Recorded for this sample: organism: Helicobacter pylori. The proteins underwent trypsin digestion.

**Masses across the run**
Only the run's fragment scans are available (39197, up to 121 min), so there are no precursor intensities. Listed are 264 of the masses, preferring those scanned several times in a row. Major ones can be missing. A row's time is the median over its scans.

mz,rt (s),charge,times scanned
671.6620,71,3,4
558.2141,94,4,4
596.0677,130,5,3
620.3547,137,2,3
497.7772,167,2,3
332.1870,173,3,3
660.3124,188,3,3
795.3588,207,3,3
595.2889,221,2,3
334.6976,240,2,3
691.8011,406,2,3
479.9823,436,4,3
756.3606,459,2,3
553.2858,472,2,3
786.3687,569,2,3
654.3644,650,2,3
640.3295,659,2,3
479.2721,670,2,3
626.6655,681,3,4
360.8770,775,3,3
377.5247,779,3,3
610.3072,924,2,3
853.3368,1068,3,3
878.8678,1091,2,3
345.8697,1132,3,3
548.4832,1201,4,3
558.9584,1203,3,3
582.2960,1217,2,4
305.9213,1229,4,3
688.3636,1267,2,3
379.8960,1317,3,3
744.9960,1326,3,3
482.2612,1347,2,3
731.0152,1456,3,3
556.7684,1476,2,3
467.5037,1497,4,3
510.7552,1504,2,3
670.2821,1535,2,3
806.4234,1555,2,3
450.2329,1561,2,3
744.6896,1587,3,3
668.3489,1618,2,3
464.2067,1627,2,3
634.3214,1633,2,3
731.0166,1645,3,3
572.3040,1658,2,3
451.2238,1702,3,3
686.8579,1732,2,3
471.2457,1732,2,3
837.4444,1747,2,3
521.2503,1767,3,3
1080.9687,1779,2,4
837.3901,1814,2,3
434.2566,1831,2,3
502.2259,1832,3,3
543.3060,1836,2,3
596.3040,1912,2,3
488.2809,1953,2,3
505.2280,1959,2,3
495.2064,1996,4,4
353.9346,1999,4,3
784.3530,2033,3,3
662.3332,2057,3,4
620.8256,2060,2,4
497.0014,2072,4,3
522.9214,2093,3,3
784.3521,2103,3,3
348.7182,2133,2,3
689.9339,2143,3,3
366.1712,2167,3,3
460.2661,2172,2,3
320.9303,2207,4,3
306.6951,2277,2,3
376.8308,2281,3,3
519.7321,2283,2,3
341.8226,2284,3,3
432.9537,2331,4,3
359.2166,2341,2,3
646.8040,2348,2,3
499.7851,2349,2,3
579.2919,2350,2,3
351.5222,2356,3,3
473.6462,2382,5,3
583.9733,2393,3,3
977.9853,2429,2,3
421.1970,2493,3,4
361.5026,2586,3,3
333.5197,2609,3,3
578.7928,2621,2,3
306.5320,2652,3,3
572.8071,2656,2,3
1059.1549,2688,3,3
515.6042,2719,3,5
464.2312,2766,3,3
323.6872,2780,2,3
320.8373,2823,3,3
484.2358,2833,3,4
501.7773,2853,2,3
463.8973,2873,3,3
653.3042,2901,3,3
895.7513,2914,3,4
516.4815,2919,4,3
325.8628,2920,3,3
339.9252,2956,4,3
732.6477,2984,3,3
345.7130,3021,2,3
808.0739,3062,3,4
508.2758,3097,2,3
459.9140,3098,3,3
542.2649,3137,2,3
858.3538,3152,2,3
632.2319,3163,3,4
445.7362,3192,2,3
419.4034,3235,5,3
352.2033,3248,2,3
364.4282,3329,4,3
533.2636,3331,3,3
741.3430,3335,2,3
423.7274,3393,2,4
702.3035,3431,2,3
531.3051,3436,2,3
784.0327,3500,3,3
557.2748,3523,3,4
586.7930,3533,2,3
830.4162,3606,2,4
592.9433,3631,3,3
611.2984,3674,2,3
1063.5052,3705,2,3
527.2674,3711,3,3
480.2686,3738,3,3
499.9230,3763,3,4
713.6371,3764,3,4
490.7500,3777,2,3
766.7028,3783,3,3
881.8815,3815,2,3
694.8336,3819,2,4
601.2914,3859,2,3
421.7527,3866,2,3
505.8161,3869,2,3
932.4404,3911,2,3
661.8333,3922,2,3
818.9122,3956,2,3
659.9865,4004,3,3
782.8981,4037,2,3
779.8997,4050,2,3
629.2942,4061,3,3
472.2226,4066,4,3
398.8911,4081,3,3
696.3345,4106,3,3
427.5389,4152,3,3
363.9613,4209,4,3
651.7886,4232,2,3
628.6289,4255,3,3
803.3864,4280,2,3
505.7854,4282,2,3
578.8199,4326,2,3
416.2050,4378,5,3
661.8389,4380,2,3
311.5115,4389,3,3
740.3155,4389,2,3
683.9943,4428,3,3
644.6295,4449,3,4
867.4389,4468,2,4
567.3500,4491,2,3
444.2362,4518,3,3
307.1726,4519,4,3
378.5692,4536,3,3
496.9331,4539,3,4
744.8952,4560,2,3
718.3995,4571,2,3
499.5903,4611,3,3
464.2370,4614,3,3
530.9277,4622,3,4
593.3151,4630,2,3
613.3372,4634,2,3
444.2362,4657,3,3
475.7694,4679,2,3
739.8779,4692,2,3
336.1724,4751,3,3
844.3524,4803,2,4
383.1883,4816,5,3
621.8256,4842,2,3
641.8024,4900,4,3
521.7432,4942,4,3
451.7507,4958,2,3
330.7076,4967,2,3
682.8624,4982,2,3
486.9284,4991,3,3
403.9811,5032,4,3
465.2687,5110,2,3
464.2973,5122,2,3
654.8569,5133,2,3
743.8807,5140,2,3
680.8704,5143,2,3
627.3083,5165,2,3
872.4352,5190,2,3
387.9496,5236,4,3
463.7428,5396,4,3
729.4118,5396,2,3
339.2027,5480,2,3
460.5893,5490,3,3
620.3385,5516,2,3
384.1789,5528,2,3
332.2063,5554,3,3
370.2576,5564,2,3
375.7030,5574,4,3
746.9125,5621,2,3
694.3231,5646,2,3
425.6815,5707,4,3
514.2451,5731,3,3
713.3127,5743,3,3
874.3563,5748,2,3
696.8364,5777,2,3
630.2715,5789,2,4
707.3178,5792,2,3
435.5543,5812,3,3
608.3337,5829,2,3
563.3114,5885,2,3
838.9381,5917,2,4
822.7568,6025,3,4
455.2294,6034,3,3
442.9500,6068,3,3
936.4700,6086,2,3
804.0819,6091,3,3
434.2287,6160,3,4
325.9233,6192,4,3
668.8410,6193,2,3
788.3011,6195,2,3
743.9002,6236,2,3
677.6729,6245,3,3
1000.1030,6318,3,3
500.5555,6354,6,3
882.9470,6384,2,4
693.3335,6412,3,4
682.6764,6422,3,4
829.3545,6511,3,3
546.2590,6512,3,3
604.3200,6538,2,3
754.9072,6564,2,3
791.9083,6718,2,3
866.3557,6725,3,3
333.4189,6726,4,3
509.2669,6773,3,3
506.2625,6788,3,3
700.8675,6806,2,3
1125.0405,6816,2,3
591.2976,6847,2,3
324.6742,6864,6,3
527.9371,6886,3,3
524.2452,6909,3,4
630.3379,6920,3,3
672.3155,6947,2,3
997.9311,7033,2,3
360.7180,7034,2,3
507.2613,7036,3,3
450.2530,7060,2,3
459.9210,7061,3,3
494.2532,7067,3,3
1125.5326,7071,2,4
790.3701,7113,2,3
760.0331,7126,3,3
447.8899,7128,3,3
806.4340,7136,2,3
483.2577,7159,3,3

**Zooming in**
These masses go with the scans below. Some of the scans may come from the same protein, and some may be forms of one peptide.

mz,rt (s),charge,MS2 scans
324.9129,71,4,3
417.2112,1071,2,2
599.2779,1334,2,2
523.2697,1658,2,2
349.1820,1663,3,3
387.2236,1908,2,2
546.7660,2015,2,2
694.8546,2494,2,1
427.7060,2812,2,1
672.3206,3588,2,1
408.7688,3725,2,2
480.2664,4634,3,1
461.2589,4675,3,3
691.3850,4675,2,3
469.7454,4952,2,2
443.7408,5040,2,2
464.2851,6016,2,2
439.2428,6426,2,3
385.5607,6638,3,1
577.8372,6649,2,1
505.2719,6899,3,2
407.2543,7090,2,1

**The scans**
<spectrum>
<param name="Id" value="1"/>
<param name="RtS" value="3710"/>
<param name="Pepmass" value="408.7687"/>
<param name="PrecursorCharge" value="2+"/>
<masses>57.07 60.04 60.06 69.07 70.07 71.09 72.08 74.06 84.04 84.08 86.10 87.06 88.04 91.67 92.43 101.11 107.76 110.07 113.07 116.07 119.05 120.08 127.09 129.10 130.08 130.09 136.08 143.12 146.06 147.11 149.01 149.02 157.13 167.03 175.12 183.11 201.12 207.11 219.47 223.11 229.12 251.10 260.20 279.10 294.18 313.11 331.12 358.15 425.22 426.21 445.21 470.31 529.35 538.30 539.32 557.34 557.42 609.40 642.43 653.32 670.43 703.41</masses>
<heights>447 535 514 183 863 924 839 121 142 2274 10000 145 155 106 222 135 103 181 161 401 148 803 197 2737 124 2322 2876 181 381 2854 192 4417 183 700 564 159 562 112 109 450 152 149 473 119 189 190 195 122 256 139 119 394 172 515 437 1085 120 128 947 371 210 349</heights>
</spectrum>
Putative peptide: unassigned

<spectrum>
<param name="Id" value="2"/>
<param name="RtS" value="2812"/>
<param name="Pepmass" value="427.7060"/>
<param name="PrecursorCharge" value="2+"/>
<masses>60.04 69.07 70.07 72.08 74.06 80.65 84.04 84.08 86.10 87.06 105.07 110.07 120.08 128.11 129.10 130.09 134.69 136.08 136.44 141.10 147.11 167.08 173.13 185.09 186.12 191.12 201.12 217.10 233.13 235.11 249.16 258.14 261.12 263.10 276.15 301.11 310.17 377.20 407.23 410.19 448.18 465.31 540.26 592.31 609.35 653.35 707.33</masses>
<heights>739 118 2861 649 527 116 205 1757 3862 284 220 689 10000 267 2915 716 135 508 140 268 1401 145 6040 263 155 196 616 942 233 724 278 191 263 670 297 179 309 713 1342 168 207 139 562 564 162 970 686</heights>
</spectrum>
Putative peptide: FDANPYK
Confidence: near certain
From: MCE family protein (F7218_03135, A0A7K1P076)
Peak identities:
70.07 imm. P
84.08 imm. K-NH3
87.06 imm. N
120.08 imm. F
129.10 y1-H2O
130.09 y1-NH3
136.08 imm. Y
147.11 y1
233.13 int PY-CO
235.11 a2
261.12 int PY
263.10 b2
301.11 int DAN
310.17 y2
407.23 y3
448.18 b4
592.31 y5
707.33 y6

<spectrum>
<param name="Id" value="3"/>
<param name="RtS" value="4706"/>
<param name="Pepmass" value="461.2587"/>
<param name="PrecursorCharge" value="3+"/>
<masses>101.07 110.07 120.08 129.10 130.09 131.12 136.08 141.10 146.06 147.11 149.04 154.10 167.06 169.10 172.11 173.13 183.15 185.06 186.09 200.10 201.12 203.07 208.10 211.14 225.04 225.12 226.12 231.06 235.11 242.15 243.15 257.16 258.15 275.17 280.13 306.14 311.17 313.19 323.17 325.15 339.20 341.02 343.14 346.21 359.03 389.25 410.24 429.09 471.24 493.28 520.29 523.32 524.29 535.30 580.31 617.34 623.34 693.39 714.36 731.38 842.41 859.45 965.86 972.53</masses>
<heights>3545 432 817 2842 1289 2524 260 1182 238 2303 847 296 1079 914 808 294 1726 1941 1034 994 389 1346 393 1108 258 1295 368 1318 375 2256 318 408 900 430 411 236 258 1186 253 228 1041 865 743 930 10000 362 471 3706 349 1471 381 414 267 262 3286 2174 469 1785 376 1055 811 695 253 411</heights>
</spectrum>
Putative peptide: IQAPLQNPMNKK
Confidence: near certain
From: Polyisoprenoid-binding protein (HK440_07125, A0A0J8GYW4)
Peak identities:
101.07 imm. Q
129.10 y1-H2O
130.09 y1-NH3
147.11 y1
225.12 b2-NH3
242.15 b2
313.19 b3
339.20 int PLQ
343.14 int NPM
389.25 y3
410.24 b4
520.29 y4
523.32 b5
535.30 y9++
617.34 y5
714.36 y6-NH3
731.38 y6
859.45 y7
972.53 y8

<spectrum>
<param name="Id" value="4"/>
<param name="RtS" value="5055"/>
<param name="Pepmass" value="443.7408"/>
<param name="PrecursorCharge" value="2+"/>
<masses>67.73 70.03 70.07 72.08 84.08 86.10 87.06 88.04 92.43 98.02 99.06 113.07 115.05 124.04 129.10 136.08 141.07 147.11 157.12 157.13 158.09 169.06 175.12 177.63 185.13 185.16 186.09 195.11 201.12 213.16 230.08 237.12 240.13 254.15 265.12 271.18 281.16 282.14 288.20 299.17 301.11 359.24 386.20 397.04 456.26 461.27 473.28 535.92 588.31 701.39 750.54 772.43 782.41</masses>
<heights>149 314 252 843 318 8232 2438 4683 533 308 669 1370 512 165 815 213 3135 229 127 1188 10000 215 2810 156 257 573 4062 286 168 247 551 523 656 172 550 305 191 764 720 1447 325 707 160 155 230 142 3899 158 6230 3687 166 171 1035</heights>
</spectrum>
Putative peptide: NALDNALR
Confidence: near certain
From: Tellurite resistance TerB family protein (HGK51_02250, A0ABD7CCJ5)
Peak identities:
86.10 imm. L/I
87.06 a1
88.04 imm. D
157.13 int AL-CO
158.09 a2
169.06 b2-NH3
175.12 y1
185.13 int AL
186.09 b2
230.08 int DN
271.18 a3
281.16 b3-H2O
282.14 b3-NH3
288.20 y2
299.17 b3
301.11 int DNA
359.24 y3
456.26 y4-NH3
473.28 y4
588.31 y5
701.39 y6
772.43 y7

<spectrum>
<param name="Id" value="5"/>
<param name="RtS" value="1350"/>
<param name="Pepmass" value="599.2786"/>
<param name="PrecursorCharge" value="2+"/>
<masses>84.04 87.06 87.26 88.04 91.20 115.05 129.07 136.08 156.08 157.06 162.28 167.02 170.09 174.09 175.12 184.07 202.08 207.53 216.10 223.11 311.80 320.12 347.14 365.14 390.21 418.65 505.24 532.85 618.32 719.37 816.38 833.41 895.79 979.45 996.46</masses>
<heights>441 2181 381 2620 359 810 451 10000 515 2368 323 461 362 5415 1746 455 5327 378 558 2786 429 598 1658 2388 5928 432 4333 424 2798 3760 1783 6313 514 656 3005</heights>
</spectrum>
Putative peptide: NSYNTLDSQR
Confidence: likely
Peak identities:
84.04 imm. Q-NH3
87.06 a1
88.04 imm. D
136.08 imm. Y
174.09 a2
175.12 y1
184.07 b2-H2O
202.08 b2
216.10 int NT
347.14 b3-H2O
365.14 b3
390.21 y3
505.24 y4
618.32 y5
719.37 y6
816.38 y7-NH3
833.41 y7
979.45 y8-NH3

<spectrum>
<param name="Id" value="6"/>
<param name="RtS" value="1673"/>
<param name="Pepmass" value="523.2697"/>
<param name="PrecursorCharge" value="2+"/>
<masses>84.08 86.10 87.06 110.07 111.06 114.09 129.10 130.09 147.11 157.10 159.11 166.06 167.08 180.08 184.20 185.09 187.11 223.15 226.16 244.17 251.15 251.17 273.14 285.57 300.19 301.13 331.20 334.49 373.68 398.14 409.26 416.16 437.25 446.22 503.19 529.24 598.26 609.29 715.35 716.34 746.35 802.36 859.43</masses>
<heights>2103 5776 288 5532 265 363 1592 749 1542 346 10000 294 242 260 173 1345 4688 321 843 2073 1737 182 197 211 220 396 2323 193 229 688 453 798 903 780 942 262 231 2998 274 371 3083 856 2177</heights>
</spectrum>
Putative peptide: SVLHYDSPK
Confidence: near certain
From: Phosphate acyltransferase (plsX, O24993)
Peak identities:
84.08 imm. K-NH3
86.10 imm. L/I
110.07 imm. H
129.10 y1-H2O
130.09 y1-NH3
147.11 y1
157.10 int SP-CO
159.11 a2
167.08 int SP-H2O
185.09 int SP
187.11 b2
223.15 int LH-CO
226.16 y2-H2O
244.17 y2
251.15 int LH
300.19 b3
301.13 int HY
331.20 y3
373.68 y6++
409.26 a4
416.16 int HYD
437.25 b4
446.22 y4
503.19 int HYDS
529.24 int LHYD
609.29 y5
715.35 b6
746.35 y6
859.43 y7

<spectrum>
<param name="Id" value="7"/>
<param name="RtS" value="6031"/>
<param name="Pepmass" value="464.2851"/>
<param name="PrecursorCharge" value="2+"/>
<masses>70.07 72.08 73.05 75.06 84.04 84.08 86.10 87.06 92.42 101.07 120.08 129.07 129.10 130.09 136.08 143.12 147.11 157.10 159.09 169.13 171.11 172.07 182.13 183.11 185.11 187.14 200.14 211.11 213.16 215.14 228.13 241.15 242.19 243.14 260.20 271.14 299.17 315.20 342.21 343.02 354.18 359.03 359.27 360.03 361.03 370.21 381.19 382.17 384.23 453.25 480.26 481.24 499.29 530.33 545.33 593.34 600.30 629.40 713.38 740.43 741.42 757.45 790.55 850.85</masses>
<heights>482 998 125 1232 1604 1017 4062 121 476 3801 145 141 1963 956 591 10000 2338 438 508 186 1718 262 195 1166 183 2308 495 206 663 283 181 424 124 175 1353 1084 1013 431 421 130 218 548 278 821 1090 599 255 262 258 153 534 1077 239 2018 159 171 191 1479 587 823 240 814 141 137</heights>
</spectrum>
Putative peptide: GIQVGNVIK
Confidence: near certain
From: MCE family protein (F7218_03135, A0A7K1P076)
Peak identities:
72.08 imm. V
84.04 imm. Q-NH3
84.08 imm. K-NH3
86.10 imm. L/I
87.06 imm. N
101.07 imm. Q
129.10 y1-H2O
130.09 y1-NH3
143.12 a2
147.11 y1
157.10 int VG
171.11 b2
172.07 int GN
200.14 int QV-CO
213.16 int VI
228.13 int QV
242.19 y2-H2O
260.20 y2
271.14 int VGN
299.17 b3
315.20 y6++
359.27 y3
384.23 int GNVI
530.33 y5
629.40 y6
740.43 y7-NH3
757.45 y7

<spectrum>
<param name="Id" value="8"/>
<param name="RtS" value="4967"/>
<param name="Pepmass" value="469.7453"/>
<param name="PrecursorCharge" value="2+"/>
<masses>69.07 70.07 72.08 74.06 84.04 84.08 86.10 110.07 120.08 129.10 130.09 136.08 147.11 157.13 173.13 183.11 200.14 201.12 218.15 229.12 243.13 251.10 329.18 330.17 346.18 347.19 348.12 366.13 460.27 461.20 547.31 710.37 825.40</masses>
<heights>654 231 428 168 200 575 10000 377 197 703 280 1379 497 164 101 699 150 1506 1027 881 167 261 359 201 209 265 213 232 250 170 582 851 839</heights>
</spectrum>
Putative peptide: IDYSLEAK
Confidence: near certain
From: Peptidoglycan deacetylase (pgdA, O25080)
Peak identities:
84.04 imm. E-H2O
84.08 imm. K-NH3
86.10 imm. L/I
129.10 y1-H2O
130.09 y1-NH3
136.08 imm. Y
147.11 y1
200.14 y2-H2O
201.12 a2
218.15 y2
229.12 b2
243.13 int LE
251.10 int YS
329.18 y3-H2O
330.17 y3-NH3
347.19 y3
348.12 int DYS-H2O
366.13 int DYS
460.27 y4
461.20 b4-H2O
547.31 y5
710.37 y6
825.40 y7

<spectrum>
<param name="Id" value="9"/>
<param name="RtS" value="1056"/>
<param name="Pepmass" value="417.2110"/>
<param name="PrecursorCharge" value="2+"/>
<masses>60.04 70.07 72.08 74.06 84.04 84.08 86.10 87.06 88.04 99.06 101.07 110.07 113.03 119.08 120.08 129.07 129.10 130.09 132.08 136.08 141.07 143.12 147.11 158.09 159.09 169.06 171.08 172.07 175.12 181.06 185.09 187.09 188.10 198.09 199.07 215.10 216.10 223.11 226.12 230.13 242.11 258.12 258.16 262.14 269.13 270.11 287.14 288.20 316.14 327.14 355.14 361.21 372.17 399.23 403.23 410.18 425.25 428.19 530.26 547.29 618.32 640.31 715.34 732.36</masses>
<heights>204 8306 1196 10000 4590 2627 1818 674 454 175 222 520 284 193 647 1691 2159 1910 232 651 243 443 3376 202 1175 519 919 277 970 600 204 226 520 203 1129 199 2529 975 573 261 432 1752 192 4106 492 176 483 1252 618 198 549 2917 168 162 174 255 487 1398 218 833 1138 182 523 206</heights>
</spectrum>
Putative peptide: TNAWVDK
Confidence: near certain
From: Cyclopropane fatty acid synthase (cfaS, A0AAW8XGQ5)
Peak identities:
72.08 imm. V
74.06 a1
84.08 imm. K-NH3
87.06 imm. N
88.04 imm. D
129.10 y1-H2O
130.09 y1-NH3
147.11 y1
159.09 imm. W
188.10 a2
198.09 b2-H2O
199.07 b2-NH3
215.10 int VD
216.10 b2
230.13 int AW-CO
258.12 int AW
262.14 y2
269.13 b3-H2O
270.11 b3-NH3
287.14 b3
361.21 y3
372.17 int NAW
530.26 y4-NH3
547.29 y4
618.32 y5
715.34 y6-NH3
732.36 y6

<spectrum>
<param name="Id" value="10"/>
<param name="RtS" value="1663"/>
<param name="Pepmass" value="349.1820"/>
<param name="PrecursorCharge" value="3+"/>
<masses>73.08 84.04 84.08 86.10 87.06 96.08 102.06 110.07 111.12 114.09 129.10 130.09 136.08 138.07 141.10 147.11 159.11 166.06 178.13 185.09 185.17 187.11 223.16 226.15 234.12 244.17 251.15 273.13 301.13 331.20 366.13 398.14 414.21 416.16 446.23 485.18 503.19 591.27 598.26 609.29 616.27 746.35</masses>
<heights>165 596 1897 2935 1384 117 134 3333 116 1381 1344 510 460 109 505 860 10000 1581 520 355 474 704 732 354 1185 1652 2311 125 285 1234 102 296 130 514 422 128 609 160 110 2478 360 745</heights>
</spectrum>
The same neutral mass as scan 6, in a different charge state and at about the same time. Recurring here: that scan's b2, y1, y2, y3, y4, y5 and y6.
Putative peptide: SVLHYDSPK
Confidence: near certain
From: Phosphate acyltransferase (plsX, O24993)
Peak identities:
84.08 imm. K-NH3
86.10 imm. L/I
110.07 imm. H
129.10 y1-H2O
130.09 y1-NH3
136.08 imm. Y
147.11 y1
159.11 a2
185.09 int SP
187.11 b2
223.16 int LH-CO
226.15 y2-H2O
244.17 y2
251.15 int LH
273.13 int HY-CO
301.13 int HY
331.20 y3
366.13 int YDS
414.21 int LHY
416.16 int HYD
446.23 y4
503.19 int HYDS
591.27 y5-H2O
609.29 y5
746.35 y6

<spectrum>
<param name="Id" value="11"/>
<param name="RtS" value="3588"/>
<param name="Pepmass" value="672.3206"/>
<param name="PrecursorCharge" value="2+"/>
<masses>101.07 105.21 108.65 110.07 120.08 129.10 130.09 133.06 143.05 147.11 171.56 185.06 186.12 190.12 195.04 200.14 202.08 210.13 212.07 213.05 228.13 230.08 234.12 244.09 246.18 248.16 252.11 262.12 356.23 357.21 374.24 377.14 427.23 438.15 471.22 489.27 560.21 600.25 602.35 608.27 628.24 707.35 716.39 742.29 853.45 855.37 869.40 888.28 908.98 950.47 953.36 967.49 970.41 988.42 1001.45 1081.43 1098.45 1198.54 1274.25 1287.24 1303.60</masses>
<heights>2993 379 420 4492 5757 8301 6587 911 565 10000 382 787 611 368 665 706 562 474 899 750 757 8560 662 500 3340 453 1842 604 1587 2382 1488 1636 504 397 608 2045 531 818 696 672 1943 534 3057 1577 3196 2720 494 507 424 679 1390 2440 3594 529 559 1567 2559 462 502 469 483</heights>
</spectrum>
Putative peptide: DNFNHNLDQVK
Confidence: near certain
From: Cyclopropane fatty acid synthase (cfaS, A0AAW8XGQ5)
Peak identities:
101.07 imm. Q
110.07 imm. H
120.08 imm. F
129.10 y1-H2O
130.09 y1-NH3
147.11 y1
202.08 a2
212.07 b2-H2O
213.05 b2-NH3
228.13 int NL
230.08 b2
234.12 int NF-CO
244.09 int DQ
246.18 y2
252.11 int NH
262.12 int NF
356.23 y3-H2O
357.21 y3-NH3
374.24 y3
377.14 b3
427.23 y7++
471.22 int NLDQ
489.27 y4
600.25 a5
602.35 y5
628.24 b5
716.39 y6
742.29 b6
853.45 y7
855.37 b7
950.47 y8-NH3
953.36 b8-NH3
967.49 y8
970.41 b8
1081.43 b9-NH3
1098.45 b9

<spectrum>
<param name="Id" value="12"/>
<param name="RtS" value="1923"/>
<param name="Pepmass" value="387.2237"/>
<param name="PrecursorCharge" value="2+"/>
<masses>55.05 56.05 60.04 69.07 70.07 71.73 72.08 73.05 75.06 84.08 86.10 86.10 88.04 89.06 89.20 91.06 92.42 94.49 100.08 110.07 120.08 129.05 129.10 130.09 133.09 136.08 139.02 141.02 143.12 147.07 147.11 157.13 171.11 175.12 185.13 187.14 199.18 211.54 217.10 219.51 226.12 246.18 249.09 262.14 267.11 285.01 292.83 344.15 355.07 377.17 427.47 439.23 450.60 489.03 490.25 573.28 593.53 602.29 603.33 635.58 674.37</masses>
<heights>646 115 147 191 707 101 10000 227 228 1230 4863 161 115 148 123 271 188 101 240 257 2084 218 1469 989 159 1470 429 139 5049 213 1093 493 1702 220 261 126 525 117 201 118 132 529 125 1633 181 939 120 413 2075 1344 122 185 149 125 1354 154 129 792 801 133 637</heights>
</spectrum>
Putative peptide: VAIIDDK
Confidence: near certain
From: phospholipase D (HGK51_01645, A0ABD7CC67)
Peak identities:
72.08 imm. V
84.08 imm. K-NH3
86.10 imm. L/I
88.04 imm. D
129.10 y1-H2O
130.09 y1-NH3
143.12 a2
147.11 y1
157.13 int AI-CO
171.11 b2
185.13 int AI
262.14 y2
344.15 int IDD
377.17 y3
490.25 y4
603.33 y5
674.37 y6

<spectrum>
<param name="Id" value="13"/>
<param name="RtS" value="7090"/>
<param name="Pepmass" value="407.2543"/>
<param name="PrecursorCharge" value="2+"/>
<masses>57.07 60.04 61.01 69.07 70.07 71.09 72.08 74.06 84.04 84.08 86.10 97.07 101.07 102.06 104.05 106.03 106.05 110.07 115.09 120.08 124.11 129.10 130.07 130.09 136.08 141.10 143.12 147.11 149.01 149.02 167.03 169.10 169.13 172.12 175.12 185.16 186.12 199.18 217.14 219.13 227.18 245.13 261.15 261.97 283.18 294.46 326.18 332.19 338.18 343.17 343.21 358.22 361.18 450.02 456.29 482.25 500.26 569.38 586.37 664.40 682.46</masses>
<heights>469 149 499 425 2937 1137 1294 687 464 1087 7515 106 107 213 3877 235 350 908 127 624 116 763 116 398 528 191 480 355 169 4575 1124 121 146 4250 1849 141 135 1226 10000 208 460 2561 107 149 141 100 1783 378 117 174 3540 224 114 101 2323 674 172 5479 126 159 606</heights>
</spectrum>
Putative peptide: MIIIPAR
Confidence: near certain
From: 3-deoxy-manno-octulosonate cytidylyltransferase (kdsB, A0AAE5NZQ8)
Peak identities:
70.07 imm. P
86.10 imm. L/I
104.05 imm. M
141.10 int PA-CO
169.10 int PA
175.12 y1
199.18 int II-CO
217.14 a2
227.18 int II
245.13 b2
326.18 y3-NH3
343.21 y3
358.22 b3
456.29 y4
569.38 y5
682.46 y6

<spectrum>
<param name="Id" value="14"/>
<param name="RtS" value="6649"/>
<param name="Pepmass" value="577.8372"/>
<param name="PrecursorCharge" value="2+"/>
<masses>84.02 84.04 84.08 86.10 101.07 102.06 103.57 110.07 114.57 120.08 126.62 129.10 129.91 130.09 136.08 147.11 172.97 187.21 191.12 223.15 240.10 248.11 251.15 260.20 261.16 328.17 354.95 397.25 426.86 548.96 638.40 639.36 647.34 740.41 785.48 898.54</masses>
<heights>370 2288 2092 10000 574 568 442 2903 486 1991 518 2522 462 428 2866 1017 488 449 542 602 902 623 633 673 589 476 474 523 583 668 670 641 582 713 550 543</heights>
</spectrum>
Putative peptide: QQLFLQHIK
Confidence: near certain
From: ABC transporter ATP-binding protein (EC547_05675, A0AB37UYU9)
Peak identities:
84.04 imm. Q-NH3
84.08 imm. K-NH3
86.10 imm. L/I
101.07 a1
110.07 imm. H
120.08 imm. F
129.10 y1-H2O
130.09 y1-NH3
147.11 y1
223.15 int HI-CO
240.10 b2-NH3
251.15 int HI
260.20 y2
261.16 int LF
397.25 y3
638.40 y5
740.41 b6-H2O
785.48 y6
898.54 y7

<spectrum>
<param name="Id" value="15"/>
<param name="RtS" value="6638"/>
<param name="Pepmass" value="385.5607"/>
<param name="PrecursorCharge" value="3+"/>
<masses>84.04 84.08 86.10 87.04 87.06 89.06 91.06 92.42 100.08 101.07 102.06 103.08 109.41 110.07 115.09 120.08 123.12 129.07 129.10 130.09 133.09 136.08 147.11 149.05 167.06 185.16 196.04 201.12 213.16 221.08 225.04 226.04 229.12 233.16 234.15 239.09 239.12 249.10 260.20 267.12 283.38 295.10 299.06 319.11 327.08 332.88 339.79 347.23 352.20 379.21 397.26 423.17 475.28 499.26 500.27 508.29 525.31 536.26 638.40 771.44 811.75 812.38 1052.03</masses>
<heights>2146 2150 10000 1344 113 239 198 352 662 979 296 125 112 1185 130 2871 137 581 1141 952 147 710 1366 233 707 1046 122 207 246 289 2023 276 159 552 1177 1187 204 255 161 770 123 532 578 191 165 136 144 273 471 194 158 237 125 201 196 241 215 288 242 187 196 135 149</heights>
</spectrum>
The same neutral mass as scan 14, at another charge and at about the same time. Shared peaks include scan 14's y1, y2, y3 and y5.
Putative peptide: QQLFLQHIK
Confidence: near certain
From: ABC transporter ATP-binding protein (EC547_05675, A0AB37UYU9)
Peak identities:
84.04 imm. Q-NH3
84.08 imm. K-NH3
86.10 imm. L/I
101.07 a1
110.07 imm. H
120.08 imm. F
129.10 y1-H2O
130.09 y1-NH3
147.11 y1
239.12 b2-H2O
260.20 y2
352.20 b3-H2O
379.21 int LQH
397.26 y3
499.26 b4-H2O
508.29 y4-NH3
525.31 y4
638.40 y5

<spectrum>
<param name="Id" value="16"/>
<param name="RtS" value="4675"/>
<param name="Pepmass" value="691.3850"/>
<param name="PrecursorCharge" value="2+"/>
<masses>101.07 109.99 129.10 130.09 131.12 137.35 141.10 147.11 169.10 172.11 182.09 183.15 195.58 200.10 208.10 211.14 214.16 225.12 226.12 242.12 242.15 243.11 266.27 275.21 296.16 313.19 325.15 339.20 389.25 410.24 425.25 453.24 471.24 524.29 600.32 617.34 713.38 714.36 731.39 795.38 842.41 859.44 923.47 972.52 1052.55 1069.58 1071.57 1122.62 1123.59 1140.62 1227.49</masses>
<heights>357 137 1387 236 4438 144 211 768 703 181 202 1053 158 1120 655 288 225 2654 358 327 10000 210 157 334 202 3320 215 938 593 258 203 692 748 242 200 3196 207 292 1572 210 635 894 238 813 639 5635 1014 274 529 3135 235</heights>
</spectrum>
The same neutral mass as scan 3, at another charge. Recurring here: that scan's b3, b4, y1, y3, y5, y6, y7 and y8.
Putative peptide: IQAPLQNPMNKK
Confidence: near certain
From: Polyisoprenoid-binding protein (HK440_07125, A0A0J8GYW4)
Peak identities:
101.07 imm. Q
129.10 y1-H2O
130.09 y1-NH3
141.10 int AP-CO
147.11 y1
169.10 int AP
172.11 int QA-CO
183.15 int PL-CO
200.10 int QA
211.14 int PL
214.16 a2
225.12 b2-NH3
242.15 b2
243.11 int QN
275.21 y2
296.16 b3-NH3
313.19 b3
339.20 int PLQ
389.25 y3
410.24 b4
453.24 int PLQN
471.24 int PMNK
600.32 y5-NH3
617.34 y5
714.36 y6-NH3
731.39 y6
842.41 y7-NH3
859.44 y7
972.52 y8
1052.55 y9-NH3
1069.58 y9
1123.59 y10-NH3
1140.62 y10

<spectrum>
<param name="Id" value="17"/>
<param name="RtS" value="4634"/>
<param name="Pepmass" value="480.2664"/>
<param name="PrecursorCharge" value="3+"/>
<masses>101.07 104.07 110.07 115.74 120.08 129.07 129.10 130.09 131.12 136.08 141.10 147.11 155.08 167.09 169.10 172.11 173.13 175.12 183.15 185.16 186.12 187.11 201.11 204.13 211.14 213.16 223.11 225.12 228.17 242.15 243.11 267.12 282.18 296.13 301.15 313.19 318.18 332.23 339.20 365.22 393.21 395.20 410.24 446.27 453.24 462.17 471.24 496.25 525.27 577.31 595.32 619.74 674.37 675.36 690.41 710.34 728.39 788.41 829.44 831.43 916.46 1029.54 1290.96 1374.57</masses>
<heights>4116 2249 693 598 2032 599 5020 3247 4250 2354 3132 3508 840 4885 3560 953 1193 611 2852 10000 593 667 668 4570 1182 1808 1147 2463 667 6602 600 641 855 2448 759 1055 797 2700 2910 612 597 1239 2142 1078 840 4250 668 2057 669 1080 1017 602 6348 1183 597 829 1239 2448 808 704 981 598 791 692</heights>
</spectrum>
Compared with scan 16, this peptide measures about 57.02 Da heavier. Recurring here: scan 16's b2, b3, b4 and y1. Moved by the same mass: scan 16's y2 to 332.23, y3 to 446.27, y5 to 674.37, y6 to 788.41, y7 to 916.46.
Putative peptide: IQAPLQNPMNK(cam)K
Confidence: likely
From: Polyisoprenoid-binding protein (HK440_07125, A0A0J8GYW4), if the peptide is right
Peak identities:
101.07 imm. Q
129.10 y1-H2O
130.09 y1-NH3
147.11 y1
225.12 b2-NH3
242.15 b2
282.18 int APL
313.19 b3
332.23 y2
339.20 int PLQ
393.21 b4-NH3
410.24 b4
446.27 y3
577.31 y4
674.37 y5
788.41 y6
916.46 y7
1029.54 y8

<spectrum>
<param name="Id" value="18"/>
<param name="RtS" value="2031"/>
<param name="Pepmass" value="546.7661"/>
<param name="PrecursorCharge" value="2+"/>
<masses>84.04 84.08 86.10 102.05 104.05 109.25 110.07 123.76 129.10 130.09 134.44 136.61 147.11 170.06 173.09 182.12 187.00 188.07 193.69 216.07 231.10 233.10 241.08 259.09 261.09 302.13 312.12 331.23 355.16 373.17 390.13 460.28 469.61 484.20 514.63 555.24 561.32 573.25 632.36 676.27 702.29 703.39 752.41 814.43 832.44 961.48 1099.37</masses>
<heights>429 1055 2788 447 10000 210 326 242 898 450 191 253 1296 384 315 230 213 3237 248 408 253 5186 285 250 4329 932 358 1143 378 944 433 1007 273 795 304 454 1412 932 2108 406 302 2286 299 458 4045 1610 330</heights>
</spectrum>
Putative peptide: MEEAATEAIK
Confidence: near certain
From: Phosphate acyltransferase (plsX, O24993)
Peak identities:
84.04 imm. E-H2O
84.08 imm. K-NH3
86.10 imm. L/I
102.05 imm. E
104.05 imm. M
129.10 y1-H2O
130.09 y1-NH3
147.11 y1
173.09 int AT
231.10 int TE
233.10 a2
241.08 int EE-H2O
259.09 int EE
261.09 b2
302.13 int ATE
331.23 y3
373.17 int EAAT
390.13 b3
460.28 y4
561.32 y5
632.36 y6
703.39 y7
814.43 y8-H2O
832.44 y8
961.48 y9

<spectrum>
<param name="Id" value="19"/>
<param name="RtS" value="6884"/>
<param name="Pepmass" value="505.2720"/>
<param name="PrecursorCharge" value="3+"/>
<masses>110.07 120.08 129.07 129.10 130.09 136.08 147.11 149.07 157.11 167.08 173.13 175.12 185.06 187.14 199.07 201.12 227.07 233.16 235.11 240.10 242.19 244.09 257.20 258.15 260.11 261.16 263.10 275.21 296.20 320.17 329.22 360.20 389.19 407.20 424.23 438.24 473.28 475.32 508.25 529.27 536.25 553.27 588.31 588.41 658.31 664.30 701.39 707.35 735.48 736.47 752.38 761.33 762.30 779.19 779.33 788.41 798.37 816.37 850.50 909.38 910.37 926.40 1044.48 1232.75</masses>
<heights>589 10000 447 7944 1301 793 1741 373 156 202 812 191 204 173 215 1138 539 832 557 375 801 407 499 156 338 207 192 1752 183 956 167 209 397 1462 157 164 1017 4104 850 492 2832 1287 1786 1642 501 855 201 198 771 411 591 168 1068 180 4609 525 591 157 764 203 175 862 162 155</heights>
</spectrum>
Putative peptide: RYSEQDFISLKK
Confidence: near certain
From: Tellurite resistance TerB family protein (HGK51_02250, A0ABD7CCJ5)
Peak identities:
120.08 imm. F
129.10 y1-H2O
130.09 y1-NH3
136.08 imm. Y
147.11 y1
173.13 int IS-CO
201.12 int IS
233.16 int FI-CO
235.11 int DF-CO
242.19 int LK
244.09 int QD
257.20 y2-H2O
261.16 int FI
263.10 int DF
275.21 y2
320.17 b2
329.22 int SLK
389.19 b3-H2O
407.20 b3
475.32 y4
508.25 a4
536.25 b4
588.41 y5
664.30 b5
735.48 y6
761.33 b6-H2O
762.30 b6-NH3
779.33 b6
850.50 y7
909.38 b7-NH3
926.40 b7

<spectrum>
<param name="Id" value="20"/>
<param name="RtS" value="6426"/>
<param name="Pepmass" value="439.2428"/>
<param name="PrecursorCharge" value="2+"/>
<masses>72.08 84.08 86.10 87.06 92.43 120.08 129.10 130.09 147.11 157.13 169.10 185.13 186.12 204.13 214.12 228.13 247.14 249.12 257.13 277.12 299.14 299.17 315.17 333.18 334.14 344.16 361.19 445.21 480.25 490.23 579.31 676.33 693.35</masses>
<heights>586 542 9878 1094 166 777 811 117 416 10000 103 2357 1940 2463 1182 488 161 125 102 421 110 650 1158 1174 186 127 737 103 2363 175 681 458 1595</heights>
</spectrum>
Putative peptide: ALNVFEGK
Confidence: near certain
From: Polyisoprenoid-binding protein (HK440_07125, A0A0J8GYW4)
Peak identities:
72.08 imm. V
84.08 imm. K-NH3
86.10 imm. L/I
87.06 imm. N
120.08 imm. F
129.10 y1-H2O
130.09 y1-NH3
147.11 y1
157.13 a2
185.13 b2
186.12 y2-H2O
204.13 y2
214.12 int NV
228.13 int LN
247.14 int VF
249.12 int FE-CO
277.12 int FE
299.17 b3
315.17 y3-H2O
333.18 y3
334.14 int FEG
361.19 int NVF
480.25 y4
490.23 int NVFE
579.31 y5
676.33 y6-NH3
693.35 y6

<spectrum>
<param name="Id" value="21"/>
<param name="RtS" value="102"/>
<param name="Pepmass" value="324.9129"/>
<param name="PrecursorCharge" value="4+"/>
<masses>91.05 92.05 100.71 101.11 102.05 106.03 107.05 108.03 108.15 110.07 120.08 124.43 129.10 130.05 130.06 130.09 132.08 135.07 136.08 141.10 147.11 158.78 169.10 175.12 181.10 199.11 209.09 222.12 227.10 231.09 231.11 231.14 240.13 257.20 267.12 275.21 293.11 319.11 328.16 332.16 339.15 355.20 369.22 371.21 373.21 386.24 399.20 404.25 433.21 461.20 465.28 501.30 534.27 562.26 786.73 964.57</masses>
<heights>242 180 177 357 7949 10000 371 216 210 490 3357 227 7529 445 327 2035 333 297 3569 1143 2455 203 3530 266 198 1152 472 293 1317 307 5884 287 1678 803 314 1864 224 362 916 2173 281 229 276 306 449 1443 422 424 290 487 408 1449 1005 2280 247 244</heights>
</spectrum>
Putative peptide: no reliable match

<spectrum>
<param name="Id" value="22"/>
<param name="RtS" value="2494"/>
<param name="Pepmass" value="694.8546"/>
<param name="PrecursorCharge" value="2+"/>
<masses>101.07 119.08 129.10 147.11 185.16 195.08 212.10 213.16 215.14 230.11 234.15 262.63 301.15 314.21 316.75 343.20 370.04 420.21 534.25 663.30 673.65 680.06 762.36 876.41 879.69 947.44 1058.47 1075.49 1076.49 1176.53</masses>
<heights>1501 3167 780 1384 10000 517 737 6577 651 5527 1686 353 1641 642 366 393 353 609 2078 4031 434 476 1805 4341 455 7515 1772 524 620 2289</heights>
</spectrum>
Putative peptide: VLTQANVENDASK
Confidence: near certain
From: Flagellar secretion chaperone FliS (fliS, A0AAE7DUB1)
Peak identities:
101.07 imm. Q
129.10 y1-H2O
147.11 y1
185.16 a2
212.10 int TQ-H2O
213.16 b2
215.14 int LT
230.11 int TQ
234.15 y2
301.15 int TQA
314.21 b3
343.20 int LTQ
420.21 y4
534.25 y5
663.30 y6
762.36 y7
876.41 y8
947.44 y9
1058.47 y10-NH3

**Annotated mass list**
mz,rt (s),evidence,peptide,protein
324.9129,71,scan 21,unknown,-
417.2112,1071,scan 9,TNAWVDK,cfaS
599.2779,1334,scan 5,NSYNTLDSQR (uncertain),-
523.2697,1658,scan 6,SVLHYDSPK,plsX
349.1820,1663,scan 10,SVLHYDSPK,plsX
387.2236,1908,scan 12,VAIIDDK,phospholipase D (A0ABD7CC67)
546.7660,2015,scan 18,MEEAATEAIK,plsX
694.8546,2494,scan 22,VLTQANVENDASK,fliS
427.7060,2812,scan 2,FDANPYK,MCE family protein (A0A7K1P076)
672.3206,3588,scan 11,DNFNHNLDQVK,cfaS
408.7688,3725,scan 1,unknown,-
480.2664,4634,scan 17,IQAPLQNPMNK(cam)K (uncertain),"Polyisoprenoid-binding protein (A0A0J8GYW4), if the peptide is right"
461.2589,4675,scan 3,IQAPLQNPMNKK,Polyisoprenoid-binding protein (A0A0J8GYW4)
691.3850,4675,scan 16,IQAPLQNPMNKK,Polyisoprenoid-binding protein (A0A0J8GYW4)
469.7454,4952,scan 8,IDYSLEAK,pgdA
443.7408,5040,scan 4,NALDNALR,Tellurite resistance TerB family protein (A0ABD7CCJ5)
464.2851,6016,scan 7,GIQVGNVIK,MCE family protein (A0A7K1P076)
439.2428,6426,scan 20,ALNVFEGK,Polyisoprenoid-binding protein (A0A0J8GYW4)
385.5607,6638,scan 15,QQLFLQHIK,ABC transporter ATP-binding protein (A0AB37UYU9)
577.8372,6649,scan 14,QQLFLQHIK,ABC transporter ATP-binding protein (A0AB37UYU9)
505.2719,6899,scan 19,RYSEQDFISLKK,Tellurite resistance TerB family protein (A0ABD7CCJ5)
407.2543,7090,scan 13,MIIIPAR,kdsB

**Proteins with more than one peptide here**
- Scans 2 and 7: 2 peptides of MCE family protein (F7218_03135, A0A7K1P076). These scans cover residues 62-70 and 258-264 of its 271 residues.
- Scans 3, 16 and 20: 2 peptides of Polyisoprenoid-binding protein (HK440_07125, A0A0J8GYW4). These scans cover residues 60-67 and 129-140 of its 182 residues. Scan 17 may belong here too.
- Scans 4 and 19: 2 peptides of Tellurite resistance TerB family protein (HGK51_02250, A0ABD7CCJ5). These scans cover residues 75-82 and 229-240 of its 255 residues.
- Scans 6, 10 and 18: 2 peptides of Phosphate acyltransferase (plsX, O24993). These scans cover residues 64-73 and 162-170 of its 337 residues.
- Scans 9 and 11: 2 peptides of Cyclopropane fatty acid synthase (cfaS, A0AAW8XGQ5). These scans cover residues 277-283 and 327-337 of its 389 residues.